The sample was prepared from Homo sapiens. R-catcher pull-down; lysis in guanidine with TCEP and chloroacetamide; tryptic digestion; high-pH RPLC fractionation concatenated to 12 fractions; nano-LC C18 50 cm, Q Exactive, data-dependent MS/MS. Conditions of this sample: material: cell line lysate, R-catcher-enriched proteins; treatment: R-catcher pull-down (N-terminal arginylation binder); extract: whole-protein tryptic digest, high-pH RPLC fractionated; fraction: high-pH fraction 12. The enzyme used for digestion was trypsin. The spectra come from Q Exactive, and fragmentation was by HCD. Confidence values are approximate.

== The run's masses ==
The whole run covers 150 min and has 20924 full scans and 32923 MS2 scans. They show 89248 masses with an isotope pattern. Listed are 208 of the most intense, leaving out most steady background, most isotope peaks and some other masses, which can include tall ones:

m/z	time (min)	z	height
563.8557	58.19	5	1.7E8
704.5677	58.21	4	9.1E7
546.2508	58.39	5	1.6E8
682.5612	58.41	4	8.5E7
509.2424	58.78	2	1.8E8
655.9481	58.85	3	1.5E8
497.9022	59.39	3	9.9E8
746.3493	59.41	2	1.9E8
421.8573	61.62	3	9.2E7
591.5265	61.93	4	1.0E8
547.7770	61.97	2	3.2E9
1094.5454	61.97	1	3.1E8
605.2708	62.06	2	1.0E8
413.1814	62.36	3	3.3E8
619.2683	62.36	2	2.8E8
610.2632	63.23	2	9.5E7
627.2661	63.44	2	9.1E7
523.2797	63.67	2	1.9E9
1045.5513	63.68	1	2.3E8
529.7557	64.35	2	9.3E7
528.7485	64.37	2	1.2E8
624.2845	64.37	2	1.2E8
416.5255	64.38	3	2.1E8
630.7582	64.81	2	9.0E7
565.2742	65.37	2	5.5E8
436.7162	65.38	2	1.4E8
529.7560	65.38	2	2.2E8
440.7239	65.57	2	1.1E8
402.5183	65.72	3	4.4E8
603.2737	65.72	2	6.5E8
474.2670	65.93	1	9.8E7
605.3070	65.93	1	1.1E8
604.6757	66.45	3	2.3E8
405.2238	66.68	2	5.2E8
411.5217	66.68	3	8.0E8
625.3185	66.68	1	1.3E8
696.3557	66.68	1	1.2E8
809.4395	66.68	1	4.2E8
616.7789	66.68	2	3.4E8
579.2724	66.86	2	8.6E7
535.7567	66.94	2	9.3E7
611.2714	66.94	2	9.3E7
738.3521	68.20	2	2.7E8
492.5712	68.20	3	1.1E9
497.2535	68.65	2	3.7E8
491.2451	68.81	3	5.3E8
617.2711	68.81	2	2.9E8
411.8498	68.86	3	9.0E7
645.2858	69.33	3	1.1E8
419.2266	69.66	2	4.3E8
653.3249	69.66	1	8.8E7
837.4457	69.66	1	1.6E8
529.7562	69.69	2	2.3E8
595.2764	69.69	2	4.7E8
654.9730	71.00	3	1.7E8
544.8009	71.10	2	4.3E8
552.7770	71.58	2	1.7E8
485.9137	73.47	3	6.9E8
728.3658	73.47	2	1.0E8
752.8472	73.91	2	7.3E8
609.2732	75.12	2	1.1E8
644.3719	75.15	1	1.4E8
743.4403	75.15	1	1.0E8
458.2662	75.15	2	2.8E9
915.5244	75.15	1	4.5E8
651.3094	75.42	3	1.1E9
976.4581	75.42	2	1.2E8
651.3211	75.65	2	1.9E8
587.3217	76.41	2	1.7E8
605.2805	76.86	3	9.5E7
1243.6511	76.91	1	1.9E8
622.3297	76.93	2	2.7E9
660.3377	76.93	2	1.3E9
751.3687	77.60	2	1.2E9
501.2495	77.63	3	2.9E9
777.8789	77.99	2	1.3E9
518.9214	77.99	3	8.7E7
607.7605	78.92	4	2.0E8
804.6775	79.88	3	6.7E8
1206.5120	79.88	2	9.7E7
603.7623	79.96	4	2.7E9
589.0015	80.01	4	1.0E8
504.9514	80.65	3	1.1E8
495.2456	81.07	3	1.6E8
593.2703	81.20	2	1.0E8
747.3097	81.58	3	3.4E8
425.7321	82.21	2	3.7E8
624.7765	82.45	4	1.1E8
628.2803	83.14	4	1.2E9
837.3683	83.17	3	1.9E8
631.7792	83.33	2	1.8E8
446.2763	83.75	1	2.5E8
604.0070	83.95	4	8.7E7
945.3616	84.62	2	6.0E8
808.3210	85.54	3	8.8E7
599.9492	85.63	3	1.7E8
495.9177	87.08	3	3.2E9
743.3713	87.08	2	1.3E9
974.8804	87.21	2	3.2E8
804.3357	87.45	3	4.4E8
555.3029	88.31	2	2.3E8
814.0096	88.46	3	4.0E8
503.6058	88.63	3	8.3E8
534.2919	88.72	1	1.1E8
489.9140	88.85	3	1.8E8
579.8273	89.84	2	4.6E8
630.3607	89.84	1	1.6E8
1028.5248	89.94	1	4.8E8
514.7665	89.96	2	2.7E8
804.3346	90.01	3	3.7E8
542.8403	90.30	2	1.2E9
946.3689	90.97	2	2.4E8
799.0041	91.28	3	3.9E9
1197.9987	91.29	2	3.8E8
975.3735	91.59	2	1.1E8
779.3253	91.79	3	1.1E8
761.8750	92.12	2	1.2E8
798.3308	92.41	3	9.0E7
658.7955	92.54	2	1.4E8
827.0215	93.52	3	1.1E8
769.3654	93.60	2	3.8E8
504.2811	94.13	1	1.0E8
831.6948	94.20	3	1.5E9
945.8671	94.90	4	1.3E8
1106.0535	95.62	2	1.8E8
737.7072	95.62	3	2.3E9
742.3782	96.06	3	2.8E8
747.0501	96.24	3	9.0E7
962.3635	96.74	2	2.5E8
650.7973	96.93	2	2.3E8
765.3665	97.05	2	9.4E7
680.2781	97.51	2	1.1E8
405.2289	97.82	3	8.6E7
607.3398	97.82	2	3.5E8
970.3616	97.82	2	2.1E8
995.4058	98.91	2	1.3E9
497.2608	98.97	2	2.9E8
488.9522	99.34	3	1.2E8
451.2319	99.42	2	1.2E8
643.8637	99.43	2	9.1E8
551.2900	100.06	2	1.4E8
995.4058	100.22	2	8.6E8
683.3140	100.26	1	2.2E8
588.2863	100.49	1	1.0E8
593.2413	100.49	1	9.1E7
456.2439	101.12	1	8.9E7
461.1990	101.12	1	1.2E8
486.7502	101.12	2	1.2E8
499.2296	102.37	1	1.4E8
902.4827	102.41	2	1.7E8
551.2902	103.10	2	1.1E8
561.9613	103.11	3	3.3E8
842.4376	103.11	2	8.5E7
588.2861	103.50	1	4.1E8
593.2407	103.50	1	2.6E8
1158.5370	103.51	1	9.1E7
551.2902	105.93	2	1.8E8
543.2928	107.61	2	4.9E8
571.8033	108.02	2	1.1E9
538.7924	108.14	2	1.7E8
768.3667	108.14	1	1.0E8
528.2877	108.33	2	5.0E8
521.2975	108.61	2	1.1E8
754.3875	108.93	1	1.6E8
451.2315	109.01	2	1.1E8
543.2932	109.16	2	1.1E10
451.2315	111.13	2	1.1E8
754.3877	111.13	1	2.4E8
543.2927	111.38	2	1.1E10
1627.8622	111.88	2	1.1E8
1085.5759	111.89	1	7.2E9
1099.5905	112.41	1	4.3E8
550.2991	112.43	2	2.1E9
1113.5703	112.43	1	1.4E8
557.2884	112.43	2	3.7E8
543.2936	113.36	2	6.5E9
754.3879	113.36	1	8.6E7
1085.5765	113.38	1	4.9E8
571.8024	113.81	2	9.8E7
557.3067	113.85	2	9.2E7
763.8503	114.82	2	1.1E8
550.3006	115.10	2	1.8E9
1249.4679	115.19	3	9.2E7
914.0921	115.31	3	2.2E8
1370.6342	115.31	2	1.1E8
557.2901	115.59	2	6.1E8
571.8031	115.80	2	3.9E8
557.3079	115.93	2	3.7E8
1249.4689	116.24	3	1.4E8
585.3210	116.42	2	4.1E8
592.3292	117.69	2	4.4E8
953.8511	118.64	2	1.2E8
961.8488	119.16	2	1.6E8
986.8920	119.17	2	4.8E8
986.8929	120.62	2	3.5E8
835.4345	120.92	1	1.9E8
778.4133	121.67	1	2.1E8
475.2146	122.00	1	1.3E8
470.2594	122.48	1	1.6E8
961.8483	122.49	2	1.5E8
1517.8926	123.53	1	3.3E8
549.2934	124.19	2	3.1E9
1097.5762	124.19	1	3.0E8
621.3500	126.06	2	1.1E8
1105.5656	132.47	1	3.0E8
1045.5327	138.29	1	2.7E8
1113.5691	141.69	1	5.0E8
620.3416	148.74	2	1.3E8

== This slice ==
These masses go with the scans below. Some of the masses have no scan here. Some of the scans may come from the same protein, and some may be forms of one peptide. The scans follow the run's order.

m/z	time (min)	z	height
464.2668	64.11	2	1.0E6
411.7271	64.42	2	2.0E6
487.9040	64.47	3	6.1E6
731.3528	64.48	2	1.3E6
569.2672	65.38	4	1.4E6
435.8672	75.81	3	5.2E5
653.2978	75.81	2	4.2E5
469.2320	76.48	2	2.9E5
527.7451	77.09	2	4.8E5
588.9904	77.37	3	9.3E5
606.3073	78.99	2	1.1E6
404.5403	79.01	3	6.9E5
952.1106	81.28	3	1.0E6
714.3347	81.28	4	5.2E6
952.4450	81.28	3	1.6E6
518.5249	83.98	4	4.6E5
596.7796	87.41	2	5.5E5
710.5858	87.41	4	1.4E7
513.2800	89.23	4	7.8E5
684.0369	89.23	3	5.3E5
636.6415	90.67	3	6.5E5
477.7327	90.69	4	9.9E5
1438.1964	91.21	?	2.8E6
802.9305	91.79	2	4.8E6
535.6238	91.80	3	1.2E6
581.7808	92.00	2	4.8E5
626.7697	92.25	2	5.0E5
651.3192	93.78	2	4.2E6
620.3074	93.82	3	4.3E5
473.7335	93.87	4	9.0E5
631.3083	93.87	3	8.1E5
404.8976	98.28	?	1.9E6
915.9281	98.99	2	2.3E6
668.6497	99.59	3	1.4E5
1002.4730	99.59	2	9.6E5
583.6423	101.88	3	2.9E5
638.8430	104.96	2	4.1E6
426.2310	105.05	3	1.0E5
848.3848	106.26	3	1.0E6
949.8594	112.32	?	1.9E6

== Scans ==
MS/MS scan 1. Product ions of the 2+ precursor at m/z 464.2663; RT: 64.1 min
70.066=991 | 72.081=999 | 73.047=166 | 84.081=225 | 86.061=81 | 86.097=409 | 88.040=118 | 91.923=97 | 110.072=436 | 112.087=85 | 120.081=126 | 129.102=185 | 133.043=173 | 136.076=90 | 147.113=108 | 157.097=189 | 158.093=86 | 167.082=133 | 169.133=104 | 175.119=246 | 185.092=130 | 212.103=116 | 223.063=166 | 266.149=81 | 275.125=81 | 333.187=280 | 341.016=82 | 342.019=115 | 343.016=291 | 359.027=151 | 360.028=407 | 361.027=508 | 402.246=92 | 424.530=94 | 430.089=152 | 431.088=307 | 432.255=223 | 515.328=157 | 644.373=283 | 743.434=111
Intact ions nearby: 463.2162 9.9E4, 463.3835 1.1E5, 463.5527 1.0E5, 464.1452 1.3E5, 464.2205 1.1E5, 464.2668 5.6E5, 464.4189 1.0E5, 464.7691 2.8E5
Leading candidate: SPLDILNR
Match confidence: low
Lower-ranked matches: SPIDILNR (low)
Fragment matches (first sequence): [(70.066, "Imm-P"), (86.097, "Imm-L/I"), (88.040, "Imm-D"), (112.087, "Imm-R-NH3"), (157.097, "a2"), (158.093, "y1-NH3"), (167.082, "b2-H2O"), (175.119, "y1"), (185.092, "b2"), (402.246, "y3"), (515.328, "y4"), (743.434, "y6")]

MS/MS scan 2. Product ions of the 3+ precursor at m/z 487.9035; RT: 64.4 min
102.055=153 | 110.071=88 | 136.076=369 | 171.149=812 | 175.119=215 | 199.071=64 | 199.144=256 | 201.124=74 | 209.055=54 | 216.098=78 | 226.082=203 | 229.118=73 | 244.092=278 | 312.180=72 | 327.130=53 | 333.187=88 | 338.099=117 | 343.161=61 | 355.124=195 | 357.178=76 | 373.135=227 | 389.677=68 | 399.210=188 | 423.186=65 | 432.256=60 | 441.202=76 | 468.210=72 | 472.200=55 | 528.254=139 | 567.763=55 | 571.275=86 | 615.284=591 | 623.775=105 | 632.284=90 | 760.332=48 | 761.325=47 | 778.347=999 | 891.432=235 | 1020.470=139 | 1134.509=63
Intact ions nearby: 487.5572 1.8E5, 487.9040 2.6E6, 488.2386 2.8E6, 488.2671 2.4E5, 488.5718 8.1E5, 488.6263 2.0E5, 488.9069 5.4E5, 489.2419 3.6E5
Leading candidate: VVENEIYSESHR
Match confidence: very high
Fragment matches: [(102.055, "Imm-E"), (110.071, "Imm-H"), (136.076, "Imm-Y"), (171.149, "a2"), (175.119, "y1"), (199.144, "b2"), (201.124, "int(VE-CO)"), (216.098, "int(EN-CO)"), (226.082, "int(EN-H2O)"), (229.118, "int(VE)"), (244.092, "int(EN)"), (312.180, "y2"), (343.161, "int(VEN)"), (355.124, "int(ENE-H2O)"), (357.178, "int(NEI)"), (373.135, "int(ENE)"), (389.677, "y6++"), (399.210, "y3"), (472.200, "int(VENE)"), (528.254, "y4"), (567.763, "y9++"), (571.275, "b5"), (615.284, "y5"), (623.775, "y10-NH3++"), (632.284, "y10++"), (760.332, "y6-H2O"), (761.325, "y6-NH3"), (778.347, "y6"), (891.432, "y7"), (1020.470, "y8"), (1134.509, "y9")]

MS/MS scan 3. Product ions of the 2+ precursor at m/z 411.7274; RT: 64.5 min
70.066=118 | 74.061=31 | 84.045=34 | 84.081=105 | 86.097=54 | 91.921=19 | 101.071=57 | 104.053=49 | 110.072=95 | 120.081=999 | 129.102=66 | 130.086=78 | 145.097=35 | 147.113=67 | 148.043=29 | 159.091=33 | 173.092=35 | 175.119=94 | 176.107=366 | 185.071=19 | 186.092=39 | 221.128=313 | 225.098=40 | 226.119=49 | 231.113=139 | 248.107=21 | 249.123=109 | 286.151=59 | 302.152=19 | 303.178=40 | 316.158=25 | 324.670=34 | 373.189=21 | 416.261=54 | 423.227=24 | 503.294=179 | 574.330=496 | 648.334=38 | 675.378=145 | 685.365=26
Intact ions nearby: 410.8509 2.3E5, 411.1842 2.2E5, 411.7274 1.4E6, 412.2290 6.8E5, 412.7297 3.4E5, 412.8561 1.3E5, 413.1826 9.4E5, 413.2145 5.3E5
Leading candidate: FTASIQR
Match confidence: very high
Fragment matches: [(74.061, "Imm-T"), (84.045, "Imm-Q-NH3"), (86.097, "Imm-L/I"), (101.071, "Imm-Q"), (120.081, "Imm-F"), (145.097, "int(TA-CO)"), (173.092, "int(TA)"), (175.119, "y1"), (221.128, "a2"), (231.113, "b2-H2O"), (249.123, "b2"), (286.151, "y2-NH3"), (302.152, "b3-H2O"), (303.178, "y2"), (416.261, "y3"), (503.294, "y4"), (574.330, "y5"), (648.334, "b6"), (675.378, "y6")]

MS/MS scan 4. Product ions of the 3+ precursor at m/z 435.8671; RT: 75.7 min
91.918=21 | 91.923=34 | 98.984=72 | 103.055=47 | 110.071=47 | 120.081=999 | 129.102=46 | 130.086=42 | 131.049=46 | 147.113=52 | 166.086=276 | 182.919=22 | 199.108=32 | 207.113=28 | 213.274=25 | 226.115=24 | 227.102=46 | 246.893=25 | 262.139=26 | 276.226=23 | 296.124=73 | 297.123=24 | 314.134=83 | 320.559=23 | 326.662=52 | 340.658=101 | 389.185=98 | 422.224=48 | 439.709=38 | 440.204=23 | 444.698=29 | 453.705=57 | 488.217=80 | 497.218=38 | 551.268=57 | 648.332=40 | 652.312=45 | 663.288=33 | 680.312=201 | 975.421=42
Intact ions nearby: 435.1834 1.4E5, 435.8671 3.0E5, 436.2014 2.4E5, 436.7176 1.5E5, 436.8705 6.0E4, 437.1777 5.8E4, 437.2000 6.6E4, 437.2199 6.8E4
Leading candidate: RQHEEPESFF
Match confidence: very high
Fragment matches: [(110.071, "Imm-H"), (120.081, "Imm-F"), (166.086, "y1"), (199.108, "int(EP-CO)"), (227.102, "int(EP)"), (296.124, "int(PES-H2O)"), (314.134, "int(PES)"), (340.658, "b5++"), (389.185, "b6++"), (422.224, "b3"), (444.698, "b7-H2O++"), (453.705, "b7++"), (488.217, "b8-H2O++"), (497.218, "b8++"), (551.268, "b4"), (652.312, "a5"), (663.288, "b5-NH3"), (680.312, "b5"), (975.421, "b8-H2O")]

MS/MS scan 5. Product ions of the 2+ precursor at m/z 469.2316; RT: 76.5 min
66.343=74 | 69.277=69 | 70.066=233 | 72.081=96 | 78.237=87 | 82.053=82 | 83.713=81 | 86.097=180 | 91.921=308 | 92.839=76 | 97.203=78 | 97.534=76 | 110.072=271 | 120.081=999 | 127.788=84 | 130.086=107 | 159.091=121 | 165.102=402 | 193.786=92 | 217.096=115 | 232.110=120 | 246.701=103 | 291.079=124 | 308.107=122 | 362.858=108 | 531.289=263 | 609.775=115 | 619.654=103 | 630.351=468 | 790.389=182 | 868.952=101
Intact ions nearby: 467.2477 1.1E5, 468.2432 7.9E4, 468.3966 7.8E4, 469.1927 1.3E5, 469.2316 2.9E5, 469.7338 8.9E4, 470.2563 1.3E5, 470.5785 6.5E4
Leading candidate: FC(+57.02)VENIR
Match confidence: high
Fragment matches: [(72.081, "Imm-V"), (86.097, "Imm-L/I"), (120.081, "Imm-F"), (308.107, "b2"), (531.289, "y4"), (630.351, "y5"), (790.389, "y6")]

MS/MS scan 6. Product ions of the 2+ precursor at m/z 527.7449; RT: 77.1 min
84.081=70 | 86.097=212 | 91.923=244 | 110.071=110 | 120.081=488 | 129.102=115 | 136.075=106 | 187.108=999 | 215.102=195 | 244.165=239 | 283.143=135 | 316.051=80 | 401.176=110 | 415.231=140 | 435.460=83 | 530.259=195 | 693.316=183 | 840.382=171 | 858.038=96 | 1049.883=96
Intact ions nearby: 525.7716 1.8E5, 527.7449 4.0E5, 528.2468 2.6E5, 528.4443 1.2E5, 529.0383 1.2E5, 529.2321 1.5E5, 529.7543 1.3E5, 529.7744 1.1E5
Leading candidate: DVFYDGNPK
Match confidence: very high
Fragment matches: [(84.081, "Imm-K-NH3"), (120.081, "Imm-F"), (129.102, "y1-H2O"), (136.075, "Imm-Y"), (187.108, "a2"), (215.102, "b2"), (244.165, "y2"), (415.231, "y4"), (530.259, "y5"), (693.316, "y6"), (840.382, "y7")]

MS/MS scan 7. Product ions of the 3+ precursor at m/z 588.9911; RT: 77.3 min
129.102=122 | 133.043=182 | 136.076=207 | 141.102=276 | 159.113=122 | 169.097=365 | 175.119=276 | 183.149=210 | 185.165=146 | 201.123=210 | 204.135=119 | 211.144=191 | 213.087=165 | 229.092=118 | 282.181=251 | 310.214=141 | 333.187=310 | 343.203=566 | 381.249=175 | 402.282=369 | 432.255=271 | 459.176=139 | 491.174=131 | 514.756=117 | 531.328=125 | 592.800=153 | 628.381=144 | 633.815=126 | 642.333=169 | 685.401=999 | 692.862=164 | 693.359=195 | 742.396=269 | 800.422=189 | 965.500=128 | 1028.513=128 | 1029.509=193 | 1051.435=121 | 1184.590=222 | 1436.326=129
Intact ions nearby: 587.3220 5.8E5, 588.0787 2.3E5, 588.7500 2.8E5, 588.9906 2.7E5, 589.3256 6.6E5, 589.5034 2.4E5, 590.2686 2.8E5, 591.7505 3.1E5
Leading candidate: APIVTVGVNNDPADVRK
Match confidence: very high
Fragment matches: [(129.102, "y1-H2O"), (141.102, "a2"), (169.097, "b2"), (183.149, "int(PI-CO)"), (201.123, "int(VT)"), (211.144, "int(PI)"), (213.087, "int(DP)"), (229.092, "int(NN)"), (282.181, "b3"), (310.214, "int(PIV)"), (343.203, "y6++"), (381.249, "b4"), (402.282, "y3"), (514.756, "y9++"), (592.800, "y11++"), (642.333, "y12++"), (685.401, "y6"), (692.862, "y13++"), (693.359, "y13++ M+1"), (742.396, "y14++"), (800.422, "y7"), (1028.513, "y9"), (1184.590, "y11")]

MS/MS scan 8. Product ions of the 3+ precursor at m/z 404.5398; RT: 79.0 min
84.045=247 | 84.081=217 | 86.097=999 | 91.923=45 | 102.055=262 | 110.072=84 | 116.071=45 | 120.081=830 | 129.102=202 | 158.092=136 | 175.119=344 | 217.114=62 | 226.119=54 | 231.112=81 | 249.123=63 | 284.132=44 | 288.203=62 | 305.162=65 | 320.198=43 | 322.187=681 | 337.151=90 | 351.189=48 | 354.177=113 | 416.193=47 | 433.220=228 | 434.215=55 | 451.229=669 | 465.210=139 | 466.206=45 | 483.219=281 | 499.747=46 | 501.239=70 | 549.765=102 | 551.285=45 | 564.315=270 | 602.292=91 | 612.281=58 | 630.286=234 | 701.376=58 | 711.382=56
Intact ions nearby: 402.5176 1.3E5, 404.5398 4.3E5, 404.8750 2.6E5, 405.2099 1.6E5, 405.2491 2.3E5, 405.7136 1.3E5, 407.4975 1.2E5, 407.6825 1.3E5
Leading candidate: ENKEFLEFR
Match confidence: very high
Fragment matches: [(84.045, "Imm-E-H2O"), (84.081, "Imm-K-NH3"), (86.097, "Imm-L/I"), (102.055, "a1"), (120.081, "Imm-F"), (158.092, "y1-NH3"), (175.119, "y1"), (217.114, "y3-H2O++"), (226.119, "y3++"), (305.162, "y2-NH3"), (322.187, "y2"), (354.177, "b3-H2O"), (433.220, "y3-H2O"), (451.229, "y3"), (483.219, "b4-H2O"), (564.315, "y4"), (630.286, "b5-H2O"), (711.382, "y5")]

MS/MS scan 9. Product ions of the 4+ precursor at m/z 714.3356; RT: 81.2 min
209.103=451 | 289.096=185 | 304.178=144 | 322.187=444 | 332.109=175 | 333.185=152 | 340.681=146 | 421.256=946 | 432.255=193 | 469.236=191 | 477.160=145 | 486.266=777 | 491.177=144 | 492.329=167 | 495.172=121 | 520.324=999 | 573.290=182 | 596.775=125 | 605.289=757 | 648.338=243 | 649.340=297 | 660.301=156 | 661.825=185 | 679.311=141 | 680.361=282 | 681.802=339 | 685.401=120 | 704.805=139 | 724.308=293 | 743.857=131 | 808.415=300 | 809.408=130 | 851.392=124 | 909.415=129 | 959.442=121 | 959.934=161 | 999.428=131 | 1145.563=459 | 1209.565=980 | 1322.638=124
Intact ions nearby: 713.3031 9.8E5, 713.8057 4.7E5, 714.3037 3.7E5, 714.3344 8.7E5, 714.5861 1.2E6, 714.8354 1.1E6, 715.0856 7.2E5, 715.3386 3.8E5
Leading candidate: HAIVVC(+57.02)QETDDTYIPLNHM(+15.99)DPNQK
Match confidence: very high
Fragment matches: [(209.103, "b2"), (289.096, "int(C(+57.02)Q)"), (304.178, "b3-H2O"), (322.187, "b3"), (332.109, "int(TDD)"), (340.681, "b6++"), (421.256, "b4"), (469.236, "b8++"), (486.266, "y4"), (492.329, "a5"), (495.172, "int(DDTY)"), (520.324, "b5"), (573.290, "y10-CH4SO++"), (596.775, "y10-NH3++"), (605.289, "y10++"), (661.825, "y11++"), (680.361, "b6"), (724.308, "int(PLNHM(+15.99)D)"), (808.415, "b7"), (851.392, "y14++"), (959.442, "y16++"), (999.428, "y8"), (1145.563, "y10-CH4SO"), (1209.565, "y10"), (1322.638, "y11")]

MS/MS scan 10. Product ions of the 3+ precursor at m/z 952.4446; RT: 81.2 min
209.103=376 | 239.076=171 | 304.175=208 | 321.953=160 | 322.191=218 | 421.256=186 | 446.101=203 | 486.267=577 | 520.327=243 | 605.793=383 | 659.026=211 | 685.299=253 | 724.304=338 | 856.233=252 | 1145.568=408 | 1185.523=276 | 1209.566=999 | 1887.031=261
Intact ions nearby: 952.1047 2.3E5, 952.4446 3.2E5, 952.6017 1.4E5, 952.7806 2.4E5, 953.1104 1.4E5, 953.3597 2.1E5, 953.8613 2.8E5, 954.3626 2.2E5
Leading candidate: HAIVVC(+57.02)QETDDTYIPLNHM(+15.99)DPNQK with an M+1 precursor
Match confidence: high
Fragment matches: [(209.103, "b2"), (304.175, "b3-H2O"), (322.191, "b3"), (421.256, "b4"), (486.267, "y4"), (520.327, "b5"), (685.299, "b12++"), (724.304, "int(PLNHM(+15.99)D)"), (1145.568, "y10-CH4SO"), (1209.566, "y10")]

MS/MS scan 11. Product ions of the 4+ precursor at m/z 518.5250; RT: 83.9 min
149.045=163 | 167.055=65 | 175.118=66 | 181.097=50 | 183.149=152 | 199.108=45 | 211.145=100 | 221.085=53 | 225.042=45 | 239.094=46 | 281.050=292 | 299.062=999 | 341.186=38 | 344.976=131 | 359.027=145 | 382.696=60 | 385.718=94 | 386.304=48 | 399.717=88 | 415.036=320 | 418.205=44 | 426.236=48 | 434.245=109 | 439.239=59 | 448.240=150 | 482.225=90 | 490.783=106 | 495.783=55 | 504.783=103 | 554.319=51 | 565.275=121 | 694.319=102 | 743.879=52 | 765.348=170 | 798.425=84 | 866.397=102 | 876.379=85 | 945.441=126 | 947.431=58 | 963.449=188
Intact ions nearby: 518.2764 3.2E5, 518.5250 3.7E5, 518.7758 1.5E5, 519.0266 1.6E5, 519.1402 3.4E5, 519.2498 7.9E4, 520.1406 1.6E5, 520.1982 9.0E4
Leading candidate: FGKHGGTIPIVPTAEFQDR with an M+1 precursor
Match confidence: very high
Fragment matches: [(175.118, "y1"), (399.717, "b8++"), (418.205, "y3"), (439.239, "b9-H2O++"), (448.240, "b9++"), (482.225, "y8++"), (495.783, "b10-H2O++"), (504.783, "b10++"), (554.319, "b11++"), (565.275, "y4"), (694.319, "y5"), (765.348, "y6"), (798.425, "b8"), (866.397, "y7"), (945.441, "y8-H2O"), (963.449, "y8")]

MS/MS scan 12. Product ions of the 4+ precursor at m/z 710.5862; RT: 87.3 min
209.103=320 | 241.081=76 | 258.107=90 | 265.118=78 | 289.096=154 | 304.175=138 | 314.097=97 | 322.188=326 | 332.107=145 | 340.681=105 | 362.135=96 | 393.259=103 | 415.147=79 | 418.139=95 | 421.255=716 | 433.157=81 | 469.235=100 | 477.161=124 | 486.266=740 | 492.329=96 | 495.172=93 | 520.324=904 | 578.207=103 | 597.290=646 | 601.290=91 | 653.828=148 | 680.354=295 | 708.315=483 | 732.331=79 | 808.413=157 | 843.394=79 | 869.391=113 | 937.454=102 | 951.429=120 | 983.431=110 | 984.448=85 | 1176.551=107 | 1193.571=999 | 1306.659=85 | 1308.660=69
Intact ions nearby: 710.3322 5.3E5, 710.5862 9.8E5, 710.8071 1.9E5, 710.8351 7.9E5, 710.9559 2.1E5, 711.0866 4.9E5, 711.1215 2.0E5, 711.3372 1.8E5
Leading candidate: HAIVVC(+57.02)QETDDTYIPLNHMDPNQK with an M+1 precursor
Match confidence: very high
Fragment matches: [(209.103, "b2"), (258.107, "int(QE)"), (265.118, "int(TY)"), (289.096, "int(C(+57.02)Q)"), (304.175, "b3-H2O"), (314.097, "int(TDD-H2O)"), (322.188, "b3"), (332.107, "int(TDD)"), (340.681, "b6++"), (393.259, "a4"), (418.139, "int(C(+57.02)QE)"), (421.255, "b4"), (433.157, "int(TDDT)"), (469.235, "b8++"), (486.266, "y4"), (492.329, "a5"), (495.172, "int(DDTY)"), (520.324, "b5"), (597.290, "y10++"), (601.290, "y5"), (653.828, "y11++"), (680.354, "b6"), (708.315, "int(PLNHMD)"), (732.331, "y6"), (808.413, "b7"), (843.394, "y14++"), (869.391, "y7"), (937.454, "b8"), (951.429, "y16++"), (983.431, "y8"), (1176.551, "y10-NH3"), (1193.571, "y10"), (1306.659, "y11")]

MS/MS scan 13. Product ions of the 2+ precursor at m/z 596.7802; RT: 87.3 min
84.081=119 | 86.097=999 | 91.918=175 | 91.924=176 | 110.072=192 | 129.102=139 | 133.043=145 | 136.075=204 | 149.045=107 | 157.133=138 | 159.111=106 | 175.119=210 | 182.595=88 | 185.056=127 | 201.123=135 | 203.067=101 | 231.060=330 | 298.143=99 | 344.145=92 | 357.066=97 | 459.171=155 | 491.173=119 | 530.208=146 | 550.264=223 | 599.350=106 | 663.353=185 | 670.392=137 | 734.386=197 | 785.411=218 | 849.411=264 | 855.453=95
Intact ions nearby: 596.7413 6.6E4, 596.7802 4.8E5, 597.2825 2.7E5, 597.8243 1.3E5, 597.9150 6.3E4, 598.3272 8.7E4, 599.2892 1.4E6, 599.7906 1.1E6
Leading candidate: DDLDAIEVM(+15.99)R
Match confidence: very high
Fragment matches: [(86.097, "Imm-L/I"), (175.119, "y1"), (203.067, "a2"), (231.060, "b2"), (344.145, "b3"), (459.171, "b4"), (530.208, "b5"), (550.264, "y4"), (599.350, "y5-CH4SO"), (663.353, "y5"), (734.386, "y6"), (785.411, "y7-CH4SO"), (849.411, "y7")]

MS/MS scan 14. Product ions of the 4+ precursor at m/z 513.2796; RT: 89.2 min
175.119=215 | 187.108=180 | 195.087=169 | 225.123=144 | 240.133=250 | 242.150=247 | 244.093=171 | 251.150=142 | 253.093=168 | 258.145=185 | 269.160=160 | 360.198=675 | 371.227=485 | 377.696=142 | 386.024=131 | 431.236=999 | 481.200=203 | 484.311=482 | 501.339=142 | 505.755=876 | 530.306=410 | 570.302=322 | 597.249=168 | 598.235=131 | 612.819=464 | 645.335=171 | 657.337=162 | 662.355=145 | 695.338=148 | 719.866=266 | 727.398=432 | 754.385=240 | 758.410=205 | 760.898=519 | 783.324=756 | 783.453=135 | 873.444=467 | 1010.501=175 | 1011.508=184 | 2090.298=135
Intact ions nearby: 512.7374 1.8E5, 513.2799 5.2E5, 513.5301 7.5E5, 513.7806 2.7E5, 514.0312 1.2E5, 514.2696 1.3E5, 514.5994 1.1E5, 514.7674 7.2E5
Leading candidate: KEIIQDVTLHDLDVANAR
Match confidence: very high
Fragment matches: [(175.119, "y1"), (240.133, "b2-H2O"), (242.150, "int(IQ)"), (244.093, "int(QD)"), (251.150, "int(LH)"), (253.093, "int(HD)"), (258.145, "b2"), (360.198, "y3"), (371.227, "b3"), (431.236, "y4"), (481.200, "int(HDLD)"), (484.311, "b4"), (505.755, "y9++"), (530.306, "y5"), (612.819, "y11++"), (645.335, "y6"), (662.355, "y12++"), (719.866, "y13++"), (727.398, "b6"), (758.410, "y7"), (760.898, "b13++"), (873.444, "y8"), (1010.501, "y9"), (1011.508, "y9 M+1")]

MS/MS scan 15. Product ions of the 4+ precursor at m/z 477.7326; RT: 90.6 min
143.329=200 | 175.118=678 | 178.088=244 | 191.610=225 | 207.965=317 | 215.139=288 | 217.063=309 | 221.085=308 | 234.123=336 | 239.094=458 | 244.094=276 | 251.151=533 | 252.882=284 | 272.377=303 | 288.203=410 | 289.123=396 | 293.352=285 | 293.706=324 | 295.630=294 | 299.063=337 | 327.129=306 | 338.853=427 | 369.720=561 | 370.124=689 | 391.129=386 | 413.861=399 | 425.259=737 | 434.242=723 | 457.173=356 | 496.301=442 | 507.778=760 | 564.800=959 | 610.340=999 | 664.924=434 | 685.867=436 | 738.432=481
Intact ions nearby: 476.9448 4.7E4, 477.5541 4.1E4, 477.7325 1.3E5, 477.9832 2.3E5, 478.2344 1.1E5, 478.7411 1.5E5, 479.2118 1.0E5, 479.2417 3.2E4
Leading candidate: M(+15.99)NEFLENFEKNAHLR
Match confidence: very high
Fragment matches: [(175.118, "y1"), (244.094, "int(NE)"), (251.151, "int(HL)"), (288.203, "y2"), (327.129, "b3-CH4SO"), (338.853, "y8+++"), (369.720, "y6++"), (391.129, "b3"), (425.259, "y3"), (434.242, "y7++"), (496.301, "y4"), (507.778, "y8++"), (564.800, "y9++"), (610.340, "y5"), (685.867, "y11++"), (738.432, "y6")]

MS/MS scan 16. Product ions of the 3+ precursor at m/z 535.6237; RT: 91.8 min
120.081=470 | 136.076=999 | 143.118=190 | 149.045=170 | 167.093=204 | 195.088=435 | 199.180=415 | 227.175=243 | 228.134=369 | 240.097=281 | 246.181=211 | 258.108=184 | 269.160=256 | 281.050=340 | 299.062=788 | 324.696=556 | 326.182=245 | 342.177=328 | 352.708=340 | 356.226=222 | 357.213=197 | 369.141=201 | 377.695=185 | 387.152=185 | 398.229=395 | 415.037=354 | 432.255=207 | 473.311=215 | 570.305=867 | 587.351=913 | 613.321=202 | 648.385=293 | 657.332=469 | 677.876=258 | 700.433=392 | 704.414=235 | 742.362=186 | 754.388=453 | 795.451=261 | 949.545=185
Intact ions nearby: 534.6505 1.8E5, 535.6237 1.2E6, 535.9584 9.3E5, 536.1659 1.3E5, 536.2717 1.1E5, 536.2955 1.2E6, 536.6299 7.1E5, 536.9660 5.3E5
Leading candidate: LIEQEEYLNVQVK
Match confidence: very high
Fragment matches: [(136.076, "Imm-Y"), (199.180, "a2"), (227.175, "b2"), (246.181, "y2"), (342.177, "int(NVQ)"), (357.213, "y3-NH3"), (369.141, "int(EQE-H2O)"), (387.152, "int(EQE)"), (432.255, "y7++"), (473.311, "y4"), (587.351, "y5"), (613.321, "b5"), (700.433, "y6"), (742.362, "b6")]

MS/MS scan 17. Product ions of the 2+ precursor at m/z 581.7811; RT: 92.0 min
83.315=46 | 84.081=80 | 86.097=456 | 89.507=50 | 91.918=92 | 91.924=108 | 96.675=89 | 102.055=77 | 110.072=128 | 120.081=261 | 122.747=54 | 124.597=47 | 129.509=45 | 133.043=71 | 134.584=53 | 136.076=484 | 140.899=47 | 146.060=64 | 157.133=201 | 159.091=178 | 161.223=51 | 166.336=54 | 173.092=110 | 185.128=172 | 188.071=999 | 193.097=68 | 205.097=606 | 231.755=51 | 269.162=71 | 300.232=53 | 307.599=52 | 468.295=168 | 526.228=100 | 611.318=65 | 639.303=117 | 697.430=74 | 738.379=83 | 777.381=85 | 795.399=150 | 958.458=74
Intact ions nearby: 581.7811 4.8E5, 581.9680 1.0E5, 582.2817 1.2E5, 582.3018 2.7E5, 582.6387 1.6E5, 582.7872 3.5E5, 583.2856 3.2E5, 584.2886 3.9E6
Leading candidate: TAHSELVGYW
Match confidence: very high
Fragment matches: [(86.097, "Imm-L/I"), (102.055, "Imm-E"), (110.072, "Imm-H"), (136.076, "Imm-Y"), (159.091, "Imm-W"), (173.092, "b2"), (205.097, "y1"), (526.228, "b5"), (738.379, "b7"), (795.399, "b8"), (958.458, "b9")]

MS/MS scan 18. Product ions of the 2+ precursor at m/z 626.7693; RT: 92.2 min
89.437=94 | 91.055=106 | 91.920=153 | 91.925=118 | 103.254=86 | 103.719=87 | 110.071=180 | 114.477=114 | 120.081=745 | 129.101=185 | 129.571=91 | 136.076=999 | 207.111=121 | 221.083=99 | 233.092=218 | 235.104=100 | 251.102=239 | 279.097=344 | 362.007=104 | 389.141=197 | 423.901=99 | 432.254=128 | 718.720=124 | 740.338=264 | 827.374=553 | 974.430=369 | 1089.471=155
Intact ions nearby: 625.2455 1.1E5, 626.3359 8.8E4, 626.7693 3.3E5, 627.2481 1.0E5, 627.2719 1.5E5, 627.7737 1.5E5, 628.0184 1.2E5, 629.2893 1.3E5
Leading candidate: YDFSC(+57.02)ELYR
Match confidence: very high
Fragment matches: [(120.081, "Imm-F"), (136.076, "Imm-Y"), (251.102, "a2"), (279.097, "b2"), (740.338, "y5"), (827.374, "y6"), (974.430, "y7"), (1089.471, "y8")]

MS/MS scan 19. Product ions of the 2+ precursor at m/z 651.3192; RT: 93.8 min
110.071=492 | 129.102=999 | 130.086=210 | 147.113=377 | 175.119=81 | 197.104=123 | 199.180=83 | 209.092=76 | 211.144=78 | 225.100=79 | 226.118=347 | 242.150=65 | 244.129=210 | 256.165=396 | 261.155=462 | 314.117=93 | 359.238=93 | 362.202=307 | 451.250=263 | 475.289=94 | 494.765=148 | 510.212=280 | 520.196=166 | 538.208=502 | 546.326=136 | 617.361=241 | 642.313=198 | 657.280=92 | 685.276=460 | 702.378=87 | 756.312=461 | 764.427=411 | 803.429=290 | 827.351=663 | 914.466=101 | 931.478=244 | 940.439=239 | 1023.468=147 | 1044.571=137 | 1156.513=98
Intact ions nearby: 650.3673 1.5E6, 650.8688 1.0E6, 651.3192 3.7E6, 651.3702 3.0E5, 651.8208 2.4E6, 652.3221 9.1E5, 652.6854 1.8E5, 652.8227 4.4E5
Leading candidate: C(+39.99)GLSHFAALTNK
Match confidence: moderate
Fragment matches: [(110.071, "Imm-H"), (129.102, "y1-H2O"), (130.086, "y1-NH3"), (147.113, "y1"), (197.104, "int(SH-CO)"), (225.100, "int(SH)"), (244.129, "y2-NH3"), (256.165, "int(AAL)"), (261.155, "y2"), (314.117, "b3"), (362.202, "y3"), (451.250, "y8++"), (475.289, "y4"), (494.765, "y9++"), (510.212, "a5"), (520.196, "b5-H2O"), (538.208, "b5"), (546.326, "y5"), (617.361, "y6"), (642.313, "precursor-H2O++"), (657.280, "a6"), (685.276, "b6"), (756.312, "b7"), (764.427, "y7"), (827.351, "b8"), (940.439, "b9"), (1023.468, "b10-H2O")]

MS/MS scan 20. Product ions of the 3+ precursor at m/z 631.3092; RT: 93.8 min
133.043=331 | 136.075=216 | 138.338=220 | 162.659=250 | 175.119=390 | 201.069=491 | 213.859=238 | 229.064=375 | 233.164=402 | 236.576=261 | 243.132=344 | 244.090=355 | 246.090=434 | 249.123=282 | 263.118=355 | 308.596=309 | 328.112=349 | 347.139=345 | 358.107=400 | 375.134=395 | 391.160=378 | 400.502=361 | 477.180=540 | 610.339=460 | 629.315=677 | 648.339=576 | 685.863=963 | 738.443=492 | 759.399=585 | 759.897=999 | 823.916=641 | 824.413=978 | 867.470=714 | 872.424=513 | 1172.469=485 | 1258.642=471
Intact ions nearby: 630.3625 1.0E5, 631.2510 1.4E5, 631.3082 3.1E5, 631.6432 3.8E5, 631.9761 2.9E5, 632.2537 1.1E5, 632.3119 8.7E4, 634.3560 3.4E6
Against scan 15, this peptide measures about 16.00 Da lighter. Shared peaks include scan 15's y1, y5, y6 and y11++. Shifted by that mass: that scan's b3 to 375.134.
Leading candidate: MNEFLENFEKNAHLR
Match confidence: very high
Fragment matches: [(175.119, "y1"), (229.064, "b2-NH3"), (243.132, "int(LE)"), (244.090, "int(NE)"), (246.090, "b2"), (347.139, "a3"), (358.107, "b3-NH3"), (375.134, "b3"), (391.160, "int(NEF)"), (610.339, "y5"), (629.315, "y10++"), (685.863, "y11++"), (738.443, "y6"), (759.399, "y12++"), (759.897, "y12++ M+1"), (823.916, "y13++"), (824.413, "y13++ M+1"), (867.470, "y7"), (872.424, "y14-NH3++")]

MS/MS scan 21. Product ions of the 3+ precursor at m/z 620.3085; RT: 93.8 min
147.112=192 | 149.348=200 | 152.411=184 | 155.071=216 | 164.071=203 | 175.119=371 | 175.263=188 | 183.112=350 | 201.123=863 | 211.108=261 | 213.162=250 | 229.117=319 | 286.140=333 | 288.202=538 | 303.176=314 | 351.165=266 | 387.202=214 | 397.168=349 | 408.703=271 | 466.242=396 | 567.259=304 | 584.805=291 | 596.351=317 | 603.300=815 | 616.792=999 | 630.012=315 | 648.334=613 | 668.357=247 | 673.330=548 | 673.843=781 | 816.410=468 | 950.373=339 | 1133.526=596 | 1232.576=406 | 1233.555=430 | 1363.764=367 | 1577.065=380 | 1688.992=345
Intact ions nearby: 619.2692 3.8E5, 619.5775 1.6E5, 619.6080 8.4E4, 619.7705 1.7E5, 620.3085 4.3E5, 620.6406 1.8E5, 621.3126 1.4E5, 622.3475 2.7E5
Leading candidate: EVADVLVD(-18.01)GYNVHYGAR
Match confidence: high
Fragment matches: [(175.119, "y1"), (201.123, "a2"), (211.108, "b2-H2O"), (229.117, "b2"), (286.140, "int(VAD)"), (303.176, "y3"), (397.168, "b4-H2O"), (408.703, "y7++"), (466.242, "y4"), (567.259, "y10++"), (603.300, "y5"), (616.792, "y11++"), (673.330, "y12++"), (816.410, "y7"), (1133.526, "y10"), (1232.576, "y11")]

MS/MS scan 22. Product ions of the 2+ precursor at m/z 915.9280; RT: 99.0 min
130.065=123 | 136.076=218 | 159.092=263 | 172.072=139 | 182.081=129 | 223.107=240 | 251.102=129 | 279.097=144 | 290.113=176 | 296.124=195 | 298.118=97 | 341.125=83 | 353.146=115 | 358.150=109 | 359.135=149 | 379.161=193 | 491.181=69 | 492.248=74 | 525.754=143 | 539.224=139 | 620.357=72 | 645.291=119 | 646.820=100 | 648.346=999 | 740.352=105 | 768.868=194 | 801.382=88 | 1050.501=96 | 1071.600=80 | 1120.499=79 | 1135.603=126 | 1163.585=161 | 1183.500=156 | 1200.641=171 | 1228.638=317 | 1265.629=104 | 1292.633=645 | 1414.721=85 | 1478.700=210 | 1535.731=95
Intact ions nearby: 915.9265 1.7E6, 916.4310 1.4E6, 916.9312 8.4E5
Leading candidate: SYQLRPGTM(+15.99)IEWGNY
Match confidence: high
Lower-ranked matches: SYQLRP(+15.99)GTMIEWGNY (very low)
Fragment matches (first sequence): [(136.076, "Imm-Y"), (159.092, "Imm-W"), (172.072, "int(GN)"), (182.081, "y1"), (223.107, "a2"), (251.102, "b2"), (279.097, "y2-NH3"), (296.124, "y2"), (353.146, "y3"), (358.150, "int(WGN)"), (379.161, "b3"), (492.248, "b4"), (525.754, "b9++"), (539.224, "y4"), (645.291, "int(PGTM(+15.99)IE)"), (646.820, "b11++"), (648.346, "b5"), (1050.501, "b9"), (1163.585, "b10"), (1183.500, "y10"), (1228.638, "b11-CH4SO"), (1292.633, "b11"), (1478.700, "b12"), (1535.731, "b13")]

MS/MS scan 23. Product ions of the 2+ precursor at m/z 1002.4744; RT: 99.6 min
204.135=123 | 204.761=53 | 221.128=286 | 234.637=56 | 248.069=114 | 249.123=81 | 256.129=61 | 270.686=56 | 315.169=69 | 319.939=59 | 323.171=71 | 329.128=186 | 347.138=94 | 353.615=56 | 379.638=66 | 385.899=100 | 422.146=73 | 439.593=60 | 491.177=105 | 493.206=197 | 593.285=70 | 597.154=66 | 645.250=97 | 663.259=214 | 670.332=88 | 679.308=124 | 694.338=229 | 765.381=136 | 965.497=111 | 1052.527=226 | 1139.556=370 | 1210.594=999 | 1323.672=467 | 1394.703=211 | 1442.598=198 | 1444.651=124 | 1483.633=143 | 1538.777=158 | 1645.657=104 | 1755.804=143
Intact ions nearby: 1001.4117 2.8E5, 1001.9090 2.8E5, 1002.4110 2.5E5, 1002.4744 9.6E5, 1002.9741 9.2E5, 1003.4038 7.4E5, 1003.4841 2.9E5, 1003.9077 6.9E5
Leading candidate: TFGC(+57.02)GSAIASSSLATEW(+31.99)VK
Match confidence: high
Fragment matches: [(221.128, "a2"), (249.123, "b2"), (422.146, "int(FGC(+57.02)G)"), (593.285, "y4"), (663.259, "b7-H2O"), (694.338, "y5"), (765.381, "y6"), (965.497, "y8"), (1052.527, "y9"), (1139.556, "y10"), (1210.594, "y11"), (1323.672, "y12"), (1394.703, "y13"), (1538.777, "y15"), (1755.804, "y17")]

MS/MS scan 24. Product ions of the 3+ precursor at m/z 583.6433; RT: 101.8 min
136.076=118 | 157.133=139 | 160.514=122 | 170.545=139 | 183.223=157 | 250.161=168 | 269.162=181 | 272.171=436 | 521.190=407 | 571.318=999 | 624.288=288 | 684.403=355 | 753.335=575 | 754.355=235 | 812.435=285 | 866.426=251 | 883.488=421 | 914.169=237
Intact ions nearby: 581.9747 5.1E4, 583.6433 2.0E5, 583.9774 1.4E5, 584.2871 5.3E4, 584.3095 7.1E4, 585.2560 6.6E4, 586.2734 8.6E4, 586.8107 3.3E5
Leading candidate: HC(+57.02)VLNELAQLGLEPR
Match confidence: high
Fragment matches: [(272.171, "y2"), (571.318, "y5"), (624.288, "b5"), (684.403, "y6"), (753.335, "b6"), (866.426, "b7"), (883.488, "y8")]

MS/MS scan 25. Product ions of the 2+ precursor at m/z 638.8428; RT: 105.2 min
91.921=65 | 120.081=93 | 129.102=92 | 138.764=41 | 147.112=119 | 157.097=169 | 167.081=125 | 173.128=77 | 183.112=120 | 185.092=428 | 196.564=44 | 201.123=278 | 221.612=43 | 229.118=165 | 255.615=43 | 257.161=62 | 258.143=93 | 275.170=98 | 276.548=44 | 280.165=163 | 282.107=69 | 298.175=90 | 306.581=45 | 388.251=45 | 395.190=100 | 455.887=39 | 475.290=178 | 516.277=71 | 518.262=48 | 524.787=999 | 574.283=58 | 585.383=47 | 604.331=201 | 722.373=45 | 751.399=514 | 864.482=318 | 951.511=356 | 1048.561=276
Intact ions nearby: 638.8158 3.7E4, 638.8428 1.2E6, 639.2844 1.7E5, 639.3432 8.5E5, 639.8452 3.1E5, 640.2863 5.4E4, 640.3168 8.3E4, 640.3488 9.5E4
Leading candidate: LDPSIFESLQK
Match confidence: very high
Fragment matches: [(120.081, "Imm-F"), (129.102, "y1-H2O"), (147.112, "y1"), (157.097, "int(PS-CO)"), (167.081, "int(PS-H2O)"), (185.092, "int(PS)"), (201.123, "a2"), (229.118, "b2"), (257.161, "y2-H2O"), (258.143, "y2-NH3"), (275.170, "y2"), (298.175, "a3"), (388.251, "y3"), (395.190, "b4-H2O"), (475.290, "y4"), (516.277, "y9-NH3++"), (524.787, "y9++"), (574.283, "int(PSIFE)"), (604.331, "y5"), (751.399, "y6"), (864.482, "y7"), (951.511, "y8"), (1048.561, "y9")]

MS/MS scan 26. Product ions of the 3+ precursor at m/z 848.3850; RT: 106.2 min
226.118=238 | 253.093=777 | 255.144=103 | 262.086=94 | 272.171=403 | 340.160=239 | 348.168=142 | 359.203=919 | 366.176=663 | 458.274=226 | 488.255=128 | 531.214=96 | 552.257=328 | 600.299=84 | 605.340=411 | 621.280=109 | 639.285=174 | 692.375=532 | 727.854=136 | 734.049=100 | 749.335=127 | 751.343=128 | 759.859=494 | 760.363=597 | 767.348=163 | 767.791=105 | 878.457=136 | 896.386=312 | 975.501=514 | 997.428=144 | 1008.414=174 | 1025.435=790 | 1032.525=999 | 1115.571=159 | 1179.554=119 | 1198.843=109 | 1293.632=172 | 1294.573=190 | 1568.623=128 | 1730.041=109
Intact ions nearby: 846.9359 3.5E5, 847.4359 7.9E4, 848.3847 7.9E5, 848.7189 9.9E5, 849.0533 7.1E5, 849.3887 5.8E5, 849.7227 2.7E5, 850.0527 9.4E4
Leading candidate: DHIWSQEEPQNM(+15.99)GPWSFVSPR
Match confidence: very high
Fragment matches: [(226.118, "int(PQ)"), (253.093, "b2"), (255.144, "y2-NH3"), (262.086, "int(NM(+15.99))"), (272.171, "y2"), (340.160, "int(PQN)"), (348.168, "b3-H2O"), (359.203, "y3"), (366.176, "b3"), (458.274, "y4"), (488.255, "y8++"), (552.257, "b4"), (605.340, "y5"), (621.280, "b5-H2O"), (639.285, "b5"), (692.375, "y6"), (749.335, "b6-H2O"), (751.343, "y13-NH3++"), (759.859, "y13++"), (760.363, "y13++ M+1"), (767.348, "b6"), (878.457, "y7"), (896.386, "b7"), (975.501, "y8"), (1008.414, "b8-NH3"), (1025.435, "b8"), (1032.525, "y9"), (1179.554, "y10"), (1568.623, "b13")]

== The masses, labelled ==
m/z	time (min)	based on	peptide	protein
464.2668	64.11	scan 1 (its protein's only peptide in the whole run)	SPLDILNR (I or L uncertain)	DGKK (rests on one peptide)
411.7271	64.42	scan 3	FTASIQR	SMC4
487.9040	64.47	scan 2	VVENEIYSESHR	RCC1L
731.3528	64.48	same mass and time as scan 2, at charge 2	VVENEIYSESHR	RCC1L
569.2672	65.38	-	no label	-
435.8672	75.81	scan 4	RQHEEPESFF	SET (or a close relative)
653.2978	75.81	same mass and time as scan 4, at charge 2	RQHEEPESFF	SET (or a close relative)
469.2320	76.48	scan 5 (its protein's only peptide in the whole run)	FC(+57.02)VENIR	SENP5 (rests on one peptide)
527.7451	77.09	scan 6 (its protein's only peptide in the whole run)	DVFYDGNPK	SELENOO (rests on one peptide)
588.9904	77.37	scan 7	APIVTVGVNNDPADVRK	NCAPG
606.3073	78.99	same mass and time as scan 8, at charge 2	ENKEFLEFR	NIPSNAP2
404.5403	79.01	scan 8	ENKEFLEFR	NIPSNAP2
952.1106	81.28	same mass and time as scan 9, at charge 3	HAIVVC(+57.02)QETDDTYIPLNHM(+15.99)DPNQK	DHTKD1
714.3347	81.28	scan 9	HAIVVC(+57.02)QETDDTYIPLNHM(+15.99)DPNQK	DHTKD1
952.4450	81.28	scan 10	HAIVVC(+57.02)QETDDTYIPLNHM(+15.99)DPNQK with an M+1 precursor	DHTKD1
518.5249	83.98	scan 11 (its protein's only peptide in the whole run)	FGKHGGTIPIVPTAEFQDR with an M+1 precursor	GLUD1 (rests on one peptide)
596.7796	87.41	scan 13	DDLDAIEVM(+15.99)R	USP28
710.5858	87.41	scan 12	HAIVVC(+57.02)QETDDTYIPLNHMDPNQK with an M+1 precursor	DHTKD1
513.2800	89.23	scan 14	KEIIQDVTLHDLDVANAR	RUVBL1
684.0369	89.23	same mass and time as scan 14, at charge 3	KEIIQDVTLHDLDVANAR	RUVBL1
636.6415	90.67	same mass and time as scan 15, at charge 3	M(+15.99)NEFLENFEKNAHLR	NIPSNAP3A
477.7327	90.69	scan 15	M(+15.99)NEFLENFEKNAHLR	NIPSNAP3A
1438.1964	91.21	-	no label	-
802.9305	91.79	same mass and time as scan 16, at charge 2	LIEQEEYLNVQVK	SMC4
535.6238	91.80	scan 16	LIEQEEYLNVQVK	SMC4
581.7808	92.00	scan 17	TAHSELVGYW	NIPSNAP3A
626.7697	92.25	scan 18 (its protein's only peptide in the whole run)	YDFSC(+57.02)ELYR	BIRC2 (rests on one peptide)
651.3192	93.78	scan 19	C(+39.99)GLSHFAALTNK (uncertain)	RCC1L, if the peptide is right
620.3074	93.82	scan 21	EVADVLVD(-18.01)GYNVHYGAR	CLPB
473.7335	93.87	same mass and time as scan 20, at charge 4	MNEFLENFEKNAHLR	NIPSNAP3A
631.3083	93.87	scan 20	MNEFLENFEKNAHLR	NIPSNAP3A
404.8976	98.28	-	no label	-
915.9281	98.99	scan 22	SYQLRPGTM(+15.99)IEWGNY (site uncertain)	NIPSNAP2
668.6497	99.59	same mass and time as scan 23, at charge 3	TFGC(+57.02)GSAIASSSLATEW(+31.99)VK	ISCU
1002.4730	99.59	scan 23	TFGC(+57.02)GSAIASSSLATEW(+31.99)VK	ISCU
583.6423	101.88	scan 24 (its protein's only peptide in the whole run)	HC(+57.02)VLNELAQLGLEPR	TOR2A (rests on one peptide)
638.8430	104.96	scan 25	LDPSIFESLQK	RUVBL1
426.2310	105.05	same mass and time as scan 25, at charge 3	LDPSIFESLQK	RUVBL1
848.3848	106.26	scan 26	DHIWSQEEPQNM(+15.99)GPWSFVSPR	DHTKD1
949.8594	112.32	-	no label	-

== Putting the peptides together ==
- Scans 3 and 16: 2 peptides of Structural maintenance of chromosomes protein 4 (SMC4, Q9NTJ3). These scans cover residues 821-840 of its 1288 residues.
- Scans 8 and 22: 2 peptides of Protein NipSnap homolog 2 (NIPSNAP2, O75323). These scans cover residues 146-154 and 191-205 of its 286 residues.
- Scans 9, 10, 12 and 26: 2 peptides of 2-oxoadipate dehydrogenase complex component E1 (DHTKD1, Q96HY7). These scans cover residues 605-628 and 858-878 of its 919 residues.
- Scans 14 and 25: 2 peptides of RuvB-like 1 (RUVBL1, Q9Y265). These scans cover residues 172-182 and 232-249 of its 456 residues.
- Scans 15, 17 and 20: 2 peptides of Protein NipSnap homolog 3A (NIPSNAP3A, Q9UFN0). These scans cover residues 49-73 of its 247 residues.